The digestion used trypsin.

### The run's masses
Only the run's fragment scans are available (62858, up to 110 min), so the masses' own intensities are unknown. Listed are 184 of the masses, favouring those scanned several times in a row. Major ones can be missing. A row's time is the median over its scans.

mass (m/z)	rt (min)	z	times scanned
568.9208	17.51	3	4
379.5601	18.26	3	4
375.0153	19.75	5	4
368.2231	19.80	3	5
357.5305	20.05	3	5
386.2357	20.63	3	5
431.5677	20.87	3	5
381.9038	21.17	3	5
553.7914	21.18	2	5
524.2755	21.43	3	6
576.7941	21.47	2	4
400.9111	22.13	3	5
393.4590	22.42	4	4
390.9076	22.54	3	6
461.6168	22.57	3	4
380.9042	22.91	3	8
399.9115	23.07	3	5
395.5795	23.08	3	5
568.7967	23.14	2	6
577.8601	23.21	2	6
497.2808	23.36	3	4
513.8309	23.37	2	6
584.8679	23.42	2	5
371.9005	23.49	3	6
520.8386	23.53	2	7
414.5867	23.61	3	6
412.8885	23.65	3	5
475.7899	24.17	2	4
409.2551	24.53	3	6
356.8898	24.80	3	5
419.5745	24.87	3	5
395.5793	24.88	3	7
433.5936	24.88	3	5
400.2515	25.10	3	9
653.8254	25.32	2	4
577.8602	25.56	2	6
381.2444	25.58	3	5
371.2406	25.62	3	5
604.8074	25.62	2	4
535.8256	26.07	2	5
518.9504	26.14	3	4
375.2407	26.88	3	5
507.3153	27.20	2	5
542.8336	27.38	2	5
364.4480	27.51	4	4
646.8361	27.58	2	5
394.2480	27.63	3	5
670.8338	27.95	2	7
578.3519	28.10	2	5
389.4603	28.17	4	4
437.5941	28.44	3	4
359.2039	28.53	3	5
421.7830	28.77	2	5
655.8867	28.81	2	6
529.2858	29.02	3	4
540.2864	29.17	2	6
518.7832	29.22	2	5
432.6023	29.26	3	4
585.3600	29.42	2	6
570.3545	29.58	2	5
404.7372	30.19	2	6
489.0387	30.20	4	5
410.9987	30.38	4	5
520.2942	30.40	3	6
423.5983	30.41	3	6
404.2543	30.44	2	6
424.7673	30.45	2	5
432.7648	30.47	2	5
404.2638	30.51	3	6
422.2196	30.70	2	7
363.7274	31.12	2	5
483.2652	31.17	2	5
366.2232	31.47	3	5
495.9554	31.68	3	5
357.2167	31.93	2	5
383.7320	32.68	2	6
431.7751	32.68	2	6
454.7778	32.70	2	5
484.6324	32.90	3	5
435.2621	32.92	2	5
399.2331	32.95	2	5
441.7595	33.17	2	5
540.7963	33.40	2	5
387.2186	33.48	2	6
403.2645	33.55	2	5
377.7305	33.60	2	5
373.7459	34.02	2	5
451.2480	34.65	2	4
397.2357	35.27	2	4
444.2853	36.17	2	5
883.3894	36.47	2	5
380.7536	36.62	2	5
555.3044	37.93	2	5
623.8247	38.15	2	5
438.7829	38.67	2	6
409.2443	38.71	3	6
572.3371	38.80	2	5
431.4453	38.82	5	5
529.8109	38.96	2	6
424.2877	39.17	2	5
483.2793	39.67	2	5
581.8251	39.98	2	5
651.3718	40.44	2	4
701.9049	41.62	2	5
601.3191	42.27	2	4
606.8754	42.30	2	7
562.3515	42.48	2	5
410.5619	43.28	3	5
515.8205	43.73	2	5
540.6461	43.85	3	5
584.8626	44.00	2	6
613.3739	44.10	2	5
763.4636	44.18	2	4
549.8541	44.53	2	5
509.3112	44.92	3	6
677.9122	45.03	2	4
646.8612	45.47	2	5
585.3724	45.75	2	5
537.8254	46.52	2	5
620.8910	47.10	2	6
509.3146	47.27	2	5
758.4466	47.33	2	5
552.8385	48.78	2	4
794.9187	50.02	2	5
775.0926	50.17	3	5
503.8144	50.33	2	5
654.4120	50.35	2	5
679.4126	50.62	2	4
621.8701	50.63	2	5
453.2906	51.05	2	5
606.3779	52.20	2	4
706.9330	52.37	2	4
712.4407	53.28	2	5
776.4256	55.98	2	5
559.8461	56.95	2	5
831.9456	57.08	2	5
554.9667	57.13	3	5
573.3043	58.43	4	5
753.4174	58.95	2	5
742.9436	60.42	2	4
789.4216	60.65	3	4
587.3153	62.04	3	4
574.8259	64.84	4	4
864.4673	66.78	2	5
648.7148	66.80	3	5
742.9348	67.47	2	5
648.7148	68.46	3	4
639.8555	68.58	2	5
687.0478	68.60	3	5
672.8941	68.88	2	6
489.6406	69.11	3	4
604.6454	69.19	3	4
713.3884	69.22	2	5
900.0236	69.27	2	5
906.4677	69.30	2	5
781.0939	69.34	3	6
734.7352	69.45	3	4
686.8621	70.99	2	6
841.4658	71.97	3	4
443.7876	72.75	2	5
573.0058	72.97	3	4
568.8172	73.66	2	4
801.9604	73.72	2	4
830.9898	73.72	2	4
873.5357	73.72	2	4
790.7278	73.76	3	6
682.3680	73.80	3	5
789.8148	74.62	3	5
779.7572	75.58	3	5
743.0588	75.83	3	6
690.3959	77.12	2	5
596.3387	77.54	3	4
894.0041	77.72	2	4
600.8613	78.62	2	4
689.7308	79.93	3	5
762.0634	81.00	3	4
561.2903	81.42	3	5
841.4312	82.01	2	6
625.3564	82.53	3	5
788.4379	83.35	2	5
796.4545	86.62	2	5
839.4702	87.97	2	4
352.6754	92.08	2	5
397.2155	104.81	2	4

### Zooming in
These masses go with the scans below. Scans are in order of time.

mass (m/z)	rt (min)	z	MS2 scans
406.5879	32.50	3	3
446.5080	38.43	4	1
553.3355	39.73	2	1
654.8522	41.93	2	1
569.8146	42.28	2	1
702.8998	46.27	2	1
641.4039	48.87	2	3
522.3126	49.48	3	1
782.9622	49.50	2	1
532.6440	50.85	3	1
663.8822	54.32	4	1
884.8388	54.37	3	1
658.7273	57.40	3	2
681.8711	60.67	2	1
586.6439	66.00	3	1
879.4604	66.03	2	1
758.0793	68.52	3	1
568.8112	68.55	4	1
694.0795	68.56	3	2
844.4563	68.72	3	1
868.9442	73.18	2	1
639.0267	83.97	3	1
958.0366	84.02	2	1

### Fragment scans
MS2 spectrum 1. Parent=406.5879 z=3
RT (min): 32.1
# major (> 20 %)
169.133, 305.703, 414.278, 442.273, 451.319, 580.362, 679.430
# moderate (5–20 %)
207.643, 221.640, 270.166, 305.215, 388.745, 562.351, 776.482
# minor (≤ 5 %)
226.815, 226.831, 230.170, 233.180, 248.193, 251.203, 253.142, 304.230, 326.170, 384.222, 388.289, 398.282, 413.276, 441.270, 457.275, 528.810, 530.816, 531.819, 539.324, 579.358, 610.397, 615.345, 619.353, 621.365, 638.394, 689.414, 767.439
Leading candidate: LSIQPVEK(tmtpro) (prob. 85%)
Explained peaks:
ion	m/z
cleaved tag	305.22
int(PVE)	326.17
y4++	388.75
y1	451.32
b5	539.32
y2-H2O	562.35
y2	580.36
b6-NH3	621.37
b6	638.39
y3	679.43
y4	776.48

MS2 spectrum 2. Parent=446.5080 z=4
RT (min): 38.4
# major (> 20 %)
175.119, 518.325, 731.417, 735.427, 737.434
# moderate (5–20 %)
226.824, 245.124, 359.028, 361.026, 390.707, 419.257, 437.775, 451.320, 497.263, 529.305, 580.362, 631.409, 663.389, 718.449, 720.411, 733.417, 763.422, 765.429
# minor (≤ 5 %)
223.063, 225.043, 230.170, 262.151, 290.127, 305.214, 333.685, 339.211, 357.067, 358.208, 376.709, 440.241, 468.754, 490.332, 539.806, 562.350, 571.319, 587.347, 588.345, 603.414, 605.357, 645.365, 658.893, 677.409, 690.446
Leading candidate: (tmtpro)-SHHNVGGLPEK(tmtpro) (prob. 90%)
Explained peaks:
ion	m/z
cleaved tag	305.21
b3++	333.69
y3++	339.21
b4++	390.71
b5++	440.24
y1	451.32
b6++	468.75
b7++	497.26
b2	529.31
y2-H2O	562.35
y2	580.36
y3	677.41

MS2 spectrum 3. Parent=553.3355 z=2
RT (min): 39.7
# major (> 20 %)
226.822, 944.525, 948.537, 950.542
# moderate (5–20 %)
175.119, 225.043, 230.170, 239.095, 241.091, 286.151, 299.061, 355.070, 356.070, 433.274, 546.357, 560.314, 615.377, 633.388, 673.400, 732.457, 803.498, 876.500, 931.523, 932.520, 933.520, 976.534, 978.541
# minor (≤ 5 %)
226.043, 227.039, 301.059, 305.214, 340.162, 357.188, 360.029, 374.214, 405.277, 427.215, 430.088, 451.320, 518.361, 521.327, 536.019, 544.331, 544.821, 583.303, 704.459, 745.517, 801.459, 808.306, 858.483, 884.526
Leading candidate: (tmtpro)-QLSVAQR (prob. 99%)
Explained peaks:
ion	m/z
y1	175.12
y2-NH3	286.15
cleaved tag	305.21
y3-NH3	357.19
y3	374.21
a1	405.28
b1	433.27
a2	518.36
precursor-H2O++	544.33
precursor-NH3++	544.82
b2	546.36
y5	560.31
b3-H2O	615.38
b3	633.39
y6	673.40
a4	704.46
b4	732.46
b5	803.50

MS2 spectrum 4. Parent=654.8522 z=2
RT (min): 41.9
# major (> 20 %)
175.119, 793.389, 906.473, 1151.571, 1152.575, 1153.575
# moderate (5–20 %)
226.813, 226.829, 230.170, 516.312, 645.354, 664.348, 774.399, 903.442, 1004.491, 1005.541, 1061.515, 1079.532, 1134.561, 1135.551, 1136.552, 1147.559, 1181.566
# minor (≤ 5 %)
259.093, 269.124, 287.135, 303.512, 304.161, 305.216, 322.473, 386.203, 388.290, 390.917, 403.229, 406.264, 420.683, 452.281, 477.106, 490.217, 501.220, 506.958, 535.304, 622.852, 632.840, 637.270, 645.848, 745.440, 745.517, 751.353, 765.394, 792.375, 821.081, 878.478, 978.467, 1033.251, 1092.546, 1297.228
Leading candidate: (tmtpro)-TEEEIVER (prob. 99%)
Explained peaks:
ion	m/z
y1	175.12
y2-NH3	287.14
y2	304.16
cleaved tag	305.22
y3-NH3	386.20
y3	403.23
b1	406.26
int(EEEI)	501.22
y4	516.31
b2	535.30
y5	645.35
precursor-H2O++	645.85
b3	664.35
a4	765.39
y6	774.40
b4	793.39
a5	878.48
y7	903.44
b5	906.47
b6	1005.54

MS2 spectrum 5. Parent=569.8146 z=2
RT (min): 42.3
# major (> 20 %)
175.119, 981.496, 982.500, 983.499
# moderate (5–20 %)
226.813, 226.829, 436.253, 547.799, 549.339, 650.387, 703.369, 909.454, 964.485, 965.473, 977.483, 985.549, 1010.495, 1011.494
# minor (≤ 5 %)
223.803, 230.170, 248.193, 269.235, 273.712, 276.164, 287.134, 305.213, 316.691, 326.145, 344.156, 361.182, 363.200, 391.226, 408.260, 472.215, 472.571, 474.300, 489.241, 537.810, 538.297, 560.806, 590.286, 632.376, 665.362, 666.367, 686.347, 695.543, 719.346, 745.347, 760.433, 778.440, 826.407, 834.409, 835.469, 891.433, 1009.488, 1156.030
Leading candidate: (tmtpro)-MLTQGER (prob. 99%)
Explained peaks:
ion	m/z
y1	175.12
y2-NH3	287.13
cleaved tag	305.21
y3-NH3	344.16
y3	361.18
a1	408.26
b1	436.25
y4-NH3	472.22
y4	489.24
b2	549.34
precursor-H2O++	560.81
y5	590.29
b3-H2O	632.38
b3	650.39
y6-NH3	686.35
y6	703.37
b4-H2O	760.43
b4	778.44
b5	835.47

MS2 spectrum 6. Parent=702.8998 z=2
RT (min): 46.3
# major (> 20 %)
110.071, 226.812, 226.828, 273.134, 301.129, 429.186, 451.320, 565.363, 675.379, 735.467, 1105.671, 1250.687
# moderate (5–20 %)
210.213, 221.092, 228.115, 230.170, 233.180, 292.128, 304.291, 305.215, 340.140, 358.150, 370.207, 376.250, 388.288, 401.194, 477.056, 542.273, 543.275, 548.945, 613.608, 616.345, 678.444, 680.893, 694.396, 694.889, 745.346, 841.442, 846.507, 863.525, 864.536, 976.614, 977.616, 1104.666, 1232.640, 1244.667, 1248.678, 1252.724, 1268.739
Leading candidate: HYGALQGLNK(tmtpro) (prob. 99%)
Explained peaks:
ion	m/z
imm H	110.07
int(YG)	221.09
a2	273.13
int(YGA)	292.13
b2	301.13
cleaved tag	305.22
b3-H2O	340.14
b3	358.15
int(GALQ)	370.21
a4	401.19
b4	429.19
y1	451.32
b5	542.27
y2	565.36
y3	678.44
y4	735.47
y5-NH3	846.51
y5	863.53
y5 isotope	864.54
y6	976.61
y8	1104.67

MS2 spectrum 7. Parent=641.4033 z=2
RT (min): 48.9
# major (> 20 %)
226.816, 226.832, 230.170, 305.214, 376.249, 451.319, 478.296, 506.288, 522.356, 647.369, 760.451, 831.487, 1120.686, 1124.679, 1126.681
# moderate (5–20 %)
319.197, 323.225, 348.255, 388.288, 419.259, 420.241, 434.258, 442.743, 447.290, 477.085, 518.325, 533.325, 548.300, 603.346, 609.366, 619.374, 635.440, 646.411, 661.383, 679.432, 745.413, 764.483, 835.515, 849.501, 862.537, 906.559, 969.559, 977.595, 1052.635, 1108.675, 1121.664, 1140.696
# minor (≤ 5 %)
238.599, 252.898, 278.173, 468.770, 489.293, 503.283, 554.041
Leading candidate: (tmtpro)-AAAELAK(tmtpro) (prob. 85%); or (tmtpro)-AAAEIAK(tmtpro) (prob. 10%)
Explained peaks (best match):
ion	m/z
cleaved tag	305.21
a1	348.26
b1	376.25
b2	447.29
y1	451.32
b3	518.33
y2	522.36
a4	619.37
y3	635.44
b4	647.37
b5	760.45
y4	764.48
b6	831.49
y5	835.52
y6	906.56

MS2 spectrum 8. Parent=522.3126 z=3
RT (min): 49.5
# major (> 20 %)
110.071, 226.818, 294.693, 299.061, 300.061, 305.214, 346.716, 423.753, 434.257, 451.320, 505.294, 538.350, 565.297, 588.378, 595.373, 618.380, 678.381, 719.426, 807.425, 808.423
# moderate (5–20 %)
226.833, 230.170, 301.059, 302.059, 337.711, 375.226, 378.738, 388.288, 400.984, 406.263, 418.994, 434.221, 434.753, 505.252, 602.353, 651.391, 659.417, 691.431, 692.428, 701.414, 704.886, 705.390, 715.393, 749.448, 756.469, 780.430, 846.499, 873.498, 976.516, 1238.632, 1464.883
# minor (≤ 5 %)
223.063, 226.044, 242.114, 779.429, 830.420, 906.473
Leading candidate: (tmtpro)-EALTPGPGSK(tmtpro) (prob. 99%)
Explained peaks:
ion	m/z
int(PGS)	242.11
cleaved tag	305.21
y4-H2O++	337.71
y4++	346.72
y5++	375.23
a1	406.26
y6++	423.75
b1	434.26
y1	451.32
b2	505.29
y2	538.35
y3	595.37
b3	618.38
a4	691.43
y4	692.43
b4-H2O	701.41
b4	719.43
y5	749.45
y6	846.50
b6	873.50

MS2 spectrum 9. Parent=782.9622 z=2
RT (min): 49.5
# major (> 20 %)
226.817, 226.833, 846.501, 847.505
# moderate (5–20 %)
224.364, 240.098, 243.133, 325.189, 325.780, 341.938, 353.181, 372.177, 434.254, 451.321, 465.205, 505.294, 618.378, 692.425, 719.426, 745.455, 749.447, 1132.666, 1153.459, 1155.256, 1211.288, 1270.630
The same neutral mass as scan 8, in a different charge state and at about the same time. Recurring here: that scan's b1, b2, b3, b4, y1, y4, y5 and y6.
Leading candidate: (tmtpro)-EALTPGPGSK(tmtpro) (prob. 99%)
Explained peaks:
ion	m/z
int(TPGP)	353.18
b1	434.25
y1	451.32
b2	505.29
b3	618.38
y4	692.43
b4	719.43
y5	749.45
y6	846.50

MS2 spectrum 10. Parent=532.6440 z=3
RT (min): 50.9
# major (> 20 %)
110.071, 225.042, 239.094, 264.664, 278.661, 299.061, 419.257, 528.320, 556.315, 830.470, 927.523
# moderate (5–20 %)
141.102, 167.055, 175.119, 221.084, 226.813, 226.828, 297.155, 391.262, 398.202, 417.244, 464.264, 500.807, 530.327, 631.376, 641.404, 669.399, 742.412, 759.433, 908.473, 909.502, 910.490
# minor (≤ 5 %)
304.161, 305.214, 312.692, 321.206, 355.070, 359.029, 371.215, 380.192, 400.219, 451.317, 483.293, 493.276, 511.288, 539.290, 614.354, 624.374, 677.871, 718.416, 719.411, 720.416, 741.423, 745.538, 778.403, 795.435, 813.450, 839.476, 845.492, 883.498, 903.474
Leading candidate: (tmtpro)-NHIPAQTLIER (prob. 99%)
Explained peaks:
ion	m/z
imm H	110.07
y1	175.12
b2++	278.66
int(PAQ)	297.16
y2	304.16
cleaved tag	305.21
y6-H2O++	371.22
a1	391.26
int(PAQT)	398.20
y3-NH3	400.22
y3	417.24
b1	419.26
y8++	464.26
int(PAQTL)	511.29
a2	528.32
y4	530.33
b2-NH3	539.29
b2	556.32
y5-NH3	614.35
int(PAQTLI)	624.37
y5	631.38
a3	641.40
b3	669.40
y6-H2O	741.42
y6-NH3	742.41
y6	759.43
y7-NH3	813.45
y7	830.47
y8-NH3	910.49
y8	927.52

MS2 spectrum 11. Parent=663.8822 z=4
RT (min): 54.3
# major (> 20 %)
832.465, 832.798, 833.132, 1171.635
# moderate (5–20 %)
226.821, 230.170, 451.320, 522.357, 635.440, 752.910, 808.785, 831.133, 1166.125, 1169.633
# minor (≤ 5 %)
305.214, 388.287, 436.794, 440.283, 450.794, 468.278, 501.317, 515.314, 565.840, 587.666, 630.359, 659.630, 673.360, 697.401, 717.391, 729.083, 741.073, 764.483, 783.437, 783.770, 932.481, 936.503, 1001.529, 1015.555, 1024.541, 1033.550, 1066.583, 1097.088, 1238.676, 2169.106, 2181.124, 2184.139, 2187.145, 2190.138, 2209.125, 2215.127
Leading candidate: (tmtpro)-YK(tmtpro)ETESSAVREELAK(tmtpro) (prob. 99%)
Explained peaks:
ion	m/z
cleaved tag	305.21
a1	440.28
b2++	450.79
y1	451.32
b1	468.28
b3++	515.31
y2	522.36
b4++	565.84
b5++	630.36
y3	635.44
precursor-NH3++++	659.63
b12+++	673.36
y10++	697.40
b7++	717.39
y14+++	729.08
b8++	752.91
y4	764.48
b11-NH3++	936.50

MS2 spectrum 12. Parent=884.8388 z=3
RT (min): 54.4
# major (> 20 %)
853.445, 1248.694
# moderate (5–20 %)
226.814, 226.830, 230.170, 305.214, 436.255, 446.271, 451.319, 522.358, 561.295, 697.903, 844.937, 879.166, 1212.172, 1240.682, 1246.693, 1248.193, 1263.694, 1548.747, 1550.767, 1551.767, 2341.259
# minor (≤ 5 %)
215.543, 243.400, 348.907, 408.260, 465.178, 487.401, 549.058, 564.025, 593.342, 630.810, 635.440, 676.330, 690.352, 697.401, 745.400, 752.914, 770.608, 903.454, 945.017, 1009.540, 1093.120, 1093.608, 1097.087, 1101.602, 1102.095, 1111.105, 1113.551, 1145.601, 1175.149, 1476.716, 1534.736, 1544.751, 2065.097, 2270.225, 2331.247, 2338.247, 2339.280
Same neutral mass as scan 11, at another charge and at about the same time. Shared peaks include that scan's b8++, y1, y2, y3 and y10++.
Leading candidate: (tmtpro)-YK(tmtpro)ETESSAVREELAK(tmtpro) (prob. 90%)
Explained peaks:
ion	m/z
cleaved tag	305.21
y1	451.32
y2	522.36
y3	635.44
y10++	697.40
y10++ isotope	697.90
b8++	752.91
precursor-NH3+++	879.17
b11++	945.02
b12++	1009.54
y14++	1093.12
b14++	1101.60
b14++ isotope	1102.10

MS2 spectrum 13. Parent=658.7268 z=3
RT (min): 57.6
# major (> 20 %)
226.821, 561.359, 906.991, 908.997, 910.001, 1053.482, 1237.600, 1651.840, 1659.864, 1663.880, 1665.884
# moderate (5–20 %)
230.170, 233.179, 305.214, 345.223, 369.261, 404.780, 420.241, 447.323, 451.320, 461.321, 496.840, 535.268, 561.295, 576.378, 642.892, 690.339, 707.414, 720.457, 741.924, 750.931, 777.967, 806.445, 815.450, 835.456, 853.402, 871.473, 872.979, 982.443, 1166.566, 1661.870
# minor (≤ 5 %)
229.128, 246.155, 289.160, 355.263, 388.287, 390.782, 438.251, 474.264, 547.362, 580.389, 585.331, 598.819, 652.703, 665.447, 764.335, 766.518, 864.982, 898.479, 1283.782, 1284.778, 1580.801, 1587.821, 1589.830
Leading candidate: (tmtpro)-DN(deam)GGDK(tmtpro)LTIK(tmtpro) (prob. 70%)
Explained peaks:
ion	m/z
cleaved tag	305.21
b1	420.24
y1	451.32
b2	535.27
b6++	598.82
y3	665.45
y8++	720.46
b5	764.34
y9++	777.97

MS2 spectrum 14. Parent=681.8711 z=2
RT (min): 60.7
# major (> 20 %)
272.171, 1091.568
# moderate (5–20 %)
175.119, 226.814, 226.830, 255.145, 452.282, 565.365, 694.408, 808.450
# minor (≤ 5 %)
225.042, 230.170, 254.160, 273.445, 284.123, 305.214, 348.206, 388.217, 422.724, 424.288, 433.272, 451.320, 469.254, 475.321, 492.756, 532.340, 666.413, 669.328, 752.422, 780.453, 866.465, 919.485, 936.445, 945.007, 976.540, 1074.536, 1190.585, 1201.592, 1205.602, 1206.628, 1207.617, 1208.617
Leading candidate: (tmtpro)-FLENPADPR (prob. 99%)
Explained peaks:
ion	m/z
y1	175.12
y2-H2O	254.16
y2-NH3	255.15
y2	272.17
int(PAD)	284.12
cleaved tag	305.21
a1	424.29
b1	452.28
b2	565.37
a3	666.41
y6	669.33
b3	694.41
a4	780.45
b4	808.45
b6	976.54
b7-NH3	1074.54
b7	1091.57

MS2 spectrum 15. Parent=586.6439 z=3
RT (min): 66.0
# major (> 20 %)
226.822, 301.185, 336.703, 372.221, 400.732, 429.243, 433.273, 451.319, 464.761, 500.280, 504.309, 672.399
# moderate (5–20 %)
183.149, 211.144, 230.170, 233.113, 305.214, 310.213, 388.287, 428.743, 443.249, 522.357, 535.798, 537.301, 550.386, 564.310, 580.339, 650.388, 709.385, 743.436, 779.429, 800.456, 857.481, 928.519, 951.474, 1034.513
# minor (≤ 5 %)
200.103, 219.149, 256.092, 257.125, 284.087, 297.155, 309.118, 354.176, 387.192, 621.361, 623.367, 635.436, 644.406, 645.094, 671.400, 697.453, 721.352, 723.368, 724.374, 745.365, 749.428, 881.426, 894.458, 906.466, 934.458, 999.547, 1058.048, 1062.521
Leading candidate: (tmtpro)-GAAPAAGGAAAGGMPLVD (prob. 99%)
Explained peaks:
ion	m/z
int(AAG)	200.10
y2	233.11
int(AAGG)	257.13
int(PAAG)	297.16
cleaved tag	305.21
int(PLV)	310.21
int(PAAGG)	354.18
b2	433.27
y4	443.25
b3	504.31
a5	644.41
b5	672.40
b6	743.44
b7	800.46
b8	857.48
b9	928.52
b10	999.55

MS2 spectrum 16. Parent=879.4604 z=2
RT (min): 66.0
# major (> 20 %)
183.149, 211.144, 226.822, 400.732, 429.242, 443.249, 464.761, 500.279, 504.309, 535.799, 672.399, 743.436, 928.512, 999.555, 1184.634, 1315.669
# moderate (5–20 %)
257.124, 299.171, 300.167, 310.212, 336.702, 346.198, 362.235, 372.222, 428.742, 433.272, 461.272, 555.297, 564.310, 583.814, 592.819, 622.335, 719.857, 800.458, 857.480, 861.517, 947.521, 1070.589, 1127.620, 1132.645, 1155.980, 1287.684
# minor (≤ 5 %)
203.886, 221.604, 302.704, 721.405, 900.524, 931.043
The same neutral mass as scan 15, in a different charge state and at about the same time. Recurring here: that scan's b3, b5, b6, b7, b8, b9, b10 and y4.
Leading candidate: (tmtpro)-GAAPAAGGAAAGGMPLVD (prob. 99%)
Explained peaks:
ion	m/z
int(AAGG)	257.12
int(PLV)	310.21
y3	346.20
b1	362.24
b2	433.27
y4	443.25
b3	504.31
b5	672.40
b6	743.44
b7	800.46
b8	857.48
a9	900.52
b9	928.51
b10	999.56
b11	1070.59
b12	1127.62
b13	1184.63
a14	1287.68
b14	1315.67

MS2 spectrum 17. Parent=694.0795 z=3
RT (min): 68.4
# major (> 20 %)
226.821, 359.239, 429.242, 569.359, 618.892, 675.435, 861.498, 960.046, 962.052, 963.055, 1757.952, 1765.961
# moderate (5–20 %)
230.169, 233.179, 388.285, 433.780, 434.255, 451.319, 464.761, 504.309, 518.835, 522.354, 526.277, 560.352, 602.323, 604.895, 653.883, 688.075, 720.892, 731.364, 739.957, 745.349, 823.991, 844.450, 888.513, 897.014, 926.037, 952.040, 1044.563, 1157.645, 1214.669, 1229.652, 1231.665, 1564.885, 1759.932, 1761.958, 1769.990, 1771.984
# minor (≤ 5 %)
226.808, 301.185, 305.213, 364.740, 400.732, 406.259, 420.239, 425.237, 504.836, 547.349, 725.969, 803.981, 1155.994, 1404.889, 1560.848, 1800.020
Leading candidate: (tmtpro)-EK(tmtpro)GLTVIEQDALR (prob. 99%)
Explained peaks:
ion	m/z
cleaved tag	305.21
y3	359.24
a1	406.26
b2++	433.78
b1	434.26
b4++	518.84
b5-H2O++	560.35
b5++	569.36
y5	602.32
b6++	618.89
b7++	675.44
precursor-H2O+++	688.08
y6	731.36
b8++	739.96
b9++	803.98
y12++	823.99
y7	844.45
b10++	861.50
b11-NH3++	888.51
b11++	897.01
y9	1044.56
y10	1157.65
y11	1214.67

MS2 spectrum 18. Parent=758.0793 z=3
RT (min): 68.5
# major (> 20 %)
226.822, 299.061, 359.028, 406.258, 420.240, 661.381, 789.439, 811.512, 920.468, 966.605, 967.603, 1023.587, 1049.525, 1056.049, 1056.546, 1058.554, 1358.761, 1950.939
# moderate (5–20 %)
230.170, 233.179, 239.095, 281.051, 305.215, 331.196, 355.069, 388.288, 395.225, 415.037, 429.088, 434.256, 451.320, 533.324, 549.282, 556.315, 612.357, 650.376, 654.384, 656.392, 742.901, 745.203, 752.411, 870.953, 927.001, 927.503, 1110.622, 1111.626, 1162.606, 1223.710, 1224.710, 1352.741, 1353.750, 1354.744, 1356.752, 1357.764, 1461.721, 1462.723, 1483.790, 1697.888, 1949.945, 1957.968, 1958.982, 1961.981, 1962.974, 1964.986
Leading candidate: (tmtpro)-DLQQMEISPDGFRK(tmtpro) (prob. 99%)
Explained peaks:
ion	m/z
cleaved tag	305.22
y4++	406.26
b1	420.24
y1	451.32
b2	533.32
y8++	612.36
b3	661.38
precursor-NH3+++	752.41
b4	789.44
y4	811.51
y13++	927.00
y13++ isotope	927.50
y6	1023.59
b6	1049.53
y7	1110.62
y7 isotope	1111.63
b7	1162.61
y8	1223.71
y8 isotope	1224.71
y9	1352.74
y9 isotope	1353.75
y9 2nd isotope	1354.74
b10	1461.72
b10 isotope	1462.72
y10	1483.79

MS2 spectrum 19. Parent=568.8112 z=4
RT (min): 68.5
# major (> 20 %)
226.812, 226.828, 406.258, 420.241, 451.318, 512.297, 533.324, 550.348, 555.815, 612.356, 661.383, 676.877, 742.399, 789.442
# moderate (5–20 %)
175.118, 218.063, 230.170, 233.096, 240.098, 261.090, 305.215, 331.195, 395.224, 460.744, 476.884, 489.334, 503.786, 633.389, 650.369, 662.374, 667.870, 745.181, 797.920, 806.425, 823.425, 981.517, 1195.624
The same neutral mass as scan 18, at another charge and at about the same time. The peaks in common include scan 18's b1, b2, b3, b4, y1, y4++ and y8++.
Leading candidate: (tmtpro)-DLQQMEISPDGFRK(tmtpro) (prob. 99%)
Explained peaks:
ion	m/z
int(ME-CO)	233.10
int(ME)	261.09
cleaved tag	305.22
y4++	406.26
b1	420.24
y1	451.32
y6-NH3++	503.79
y6++	512.30
b2	533.32
y7++	555.82
y8++	612.36
a3	633.39
b3	661.38
y9-H2O++	667.87
y9++	676.88
y10++	742.40
b4	789.44
y11-NH3++	797.92
y11++	806.43

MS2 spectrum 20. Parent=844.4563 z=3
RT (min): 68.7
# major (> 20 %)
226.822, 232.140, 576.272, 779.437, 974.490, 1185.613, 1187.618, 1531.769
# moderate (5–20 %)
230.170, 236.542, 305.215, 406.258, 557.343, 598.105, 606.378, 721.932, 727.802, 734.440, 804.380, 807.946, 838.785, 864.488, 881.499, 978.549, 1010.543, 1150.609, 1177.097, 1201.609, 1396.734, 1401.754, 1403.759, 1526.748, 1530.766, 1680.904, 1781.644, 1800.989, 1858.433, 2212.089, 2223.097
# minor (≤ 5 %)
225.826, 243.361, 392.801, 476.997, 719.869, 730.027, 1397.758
Leading candidate: (tmtpro)-TLSQFEK(tmtpro)DGLIDQTDGR (prob. 99%)
Explained peaks:
ion	m/z
y2	232.14
cleaved tag	305.22
b1	406.26
y5	576.27
b3	606.38
b7++	721.93
b4	734.44
b8++	779.44
y7	804.38
b9++	807.95
precursor-NH3+++	838.79
b10++	864.49
b5	881.50
y9	974.49
b12++	978.55
b6	1010.54
b15++	1150.61

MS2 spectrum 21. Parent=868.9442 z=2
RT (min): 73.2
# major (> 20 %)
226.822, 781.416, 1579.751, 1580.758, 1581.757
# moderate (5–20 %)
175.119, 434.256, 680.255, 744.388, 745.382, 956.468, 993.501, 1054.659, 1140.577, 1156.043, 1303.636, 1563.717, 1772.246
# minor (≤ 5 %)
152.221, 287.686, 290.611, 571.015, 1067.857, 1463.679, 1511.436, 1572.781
Leading candidate: (tmtpro)-EYFPDTFSTAVR (prob. 99%)
Explained peaks:
ion	m/z
y1	175.12
b1	434.26
b3	744.39
y7	781.42
b5	956.47
y9	993.50
y10	1140.58
y11	1303.64
b10	1463.68

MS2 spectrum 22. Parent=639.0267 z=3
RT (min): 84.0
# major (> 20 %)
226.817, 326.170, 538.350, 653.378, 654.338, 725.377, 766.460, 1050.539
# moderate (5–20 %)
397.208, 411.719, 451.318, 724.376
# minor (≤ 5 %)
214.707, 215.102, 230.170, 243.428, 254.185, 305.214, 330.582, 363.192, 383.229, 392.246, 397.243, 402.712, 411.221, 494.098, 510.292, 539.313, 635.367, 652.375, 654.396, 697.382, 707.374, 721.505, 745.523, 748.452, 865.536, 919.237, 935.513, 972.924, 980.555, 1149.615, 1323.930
Leading candidate: (tmtpro)-SFDAPLDVLDSK(tmtpro) (prob. 99%)
Explained peaks:
ion	m/z
int(DV)	215.10
cleaved tag	305.21
int(PLD)	326.17
b1	392.25
int(DAPL)	397.21
y1	451.32
y2	538.35
b2	539.31
y3-H2O	635.37
y3	653.38
b3	654.34
a4	697.38
b4	725.38
y4-H2O	748.45
y4	766.46
y5	865.54
b6	935.51
y6	980.56
b7	1050.54
b8	1149.62

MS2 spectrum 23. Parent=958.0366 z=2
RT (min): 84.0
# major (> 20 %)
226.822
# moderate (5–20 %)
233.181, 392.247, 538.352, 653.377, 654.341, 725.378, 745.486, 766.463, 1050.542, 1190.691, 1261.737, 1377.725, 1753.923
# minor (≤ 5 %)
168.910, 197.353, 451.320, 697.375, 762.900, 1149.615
The same neutral mass as scan 22, in a different charge state and at about the same time. The peaks in common include that scan's b3, b4, b7, b8, y1, y2, y3 and y4.
Leading candidate: (tmtpro)-SFDAPLDVLDSK(tmtpro) (prob. 99%)
Explained peaks:
ion	m/z
b1	392.25
y1	451.32
y2	538.35
y3	653.38
b3	654.34
b4	725.38
y4	766.46
b7	1050.54
b8	1149.62
y8	1190.69
y9	1261.74
b10	1377.73

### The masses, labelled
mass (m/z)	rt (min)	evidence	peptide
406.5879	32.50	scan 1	LSIQPVEK(tmtpro)
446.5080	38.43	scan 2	(tmtpro)-SHHNVGGLPEK(tmtpro)
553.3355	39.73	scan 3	(tmtpro)-QLSVAQR
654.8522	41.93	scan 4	(tmtpro)-TEEEIVER
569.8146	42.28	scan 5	(tmtpro)-MLTQGER
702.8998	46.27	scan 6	HYGALQGLNK(tmtpro)
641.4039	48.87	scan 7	(tmtpro)-AAAELAK(tmtpro)
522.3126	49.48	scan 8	(tmtpro)-EALTPGPGSK(tmtpro)
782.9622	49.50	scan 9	(tmtpro)-EALTPGPGSK(tmtpro)
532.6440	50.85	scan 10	(tmtpro)-NHIPAQTLIER
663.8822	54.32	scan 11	(tmtpro)-YK(tmtpro)ETESSAVREELAK(tmtpro)
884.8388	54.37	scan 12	(tmtpro)-YK(tmtpro)ETESSAVREELAK(tmtpro)
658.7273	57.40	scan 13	(tmtpro)-DN(deam)GGDK(tmtpro)LTIK(tmtpro) (uncertain)
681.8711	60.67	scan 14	(tmtpro)-FLENPADPR
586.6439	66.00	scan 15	(tmtpro)-GAAPAAGGAAAGGMPLVD
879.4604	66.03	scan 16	(tmtpro)-GAAPAAGGAAAGGMPLVD
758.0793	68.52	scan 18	(tmtpro)-DLQQMEISPDGFRK(tmtpro)
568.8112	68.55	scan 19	(tmtpro)-DLQQMEISPDGFRK(tmtpro)
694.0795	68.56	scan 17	(tmtpro)-EK(tmtpro)GLTVIEQDALR
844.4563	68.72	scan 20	(tmtpro)-TLSQFEK(tmtpro)DGLIDQTDGR
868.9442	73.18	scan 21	(tmtpro)-EYFPDTFSTAVR
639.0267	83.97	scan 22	(tmtpro)-SFDAPLDVLDSK(tmtpro)
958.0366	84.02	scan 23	(tmtpro)-SFDAPLDVLDSK(tmtpro)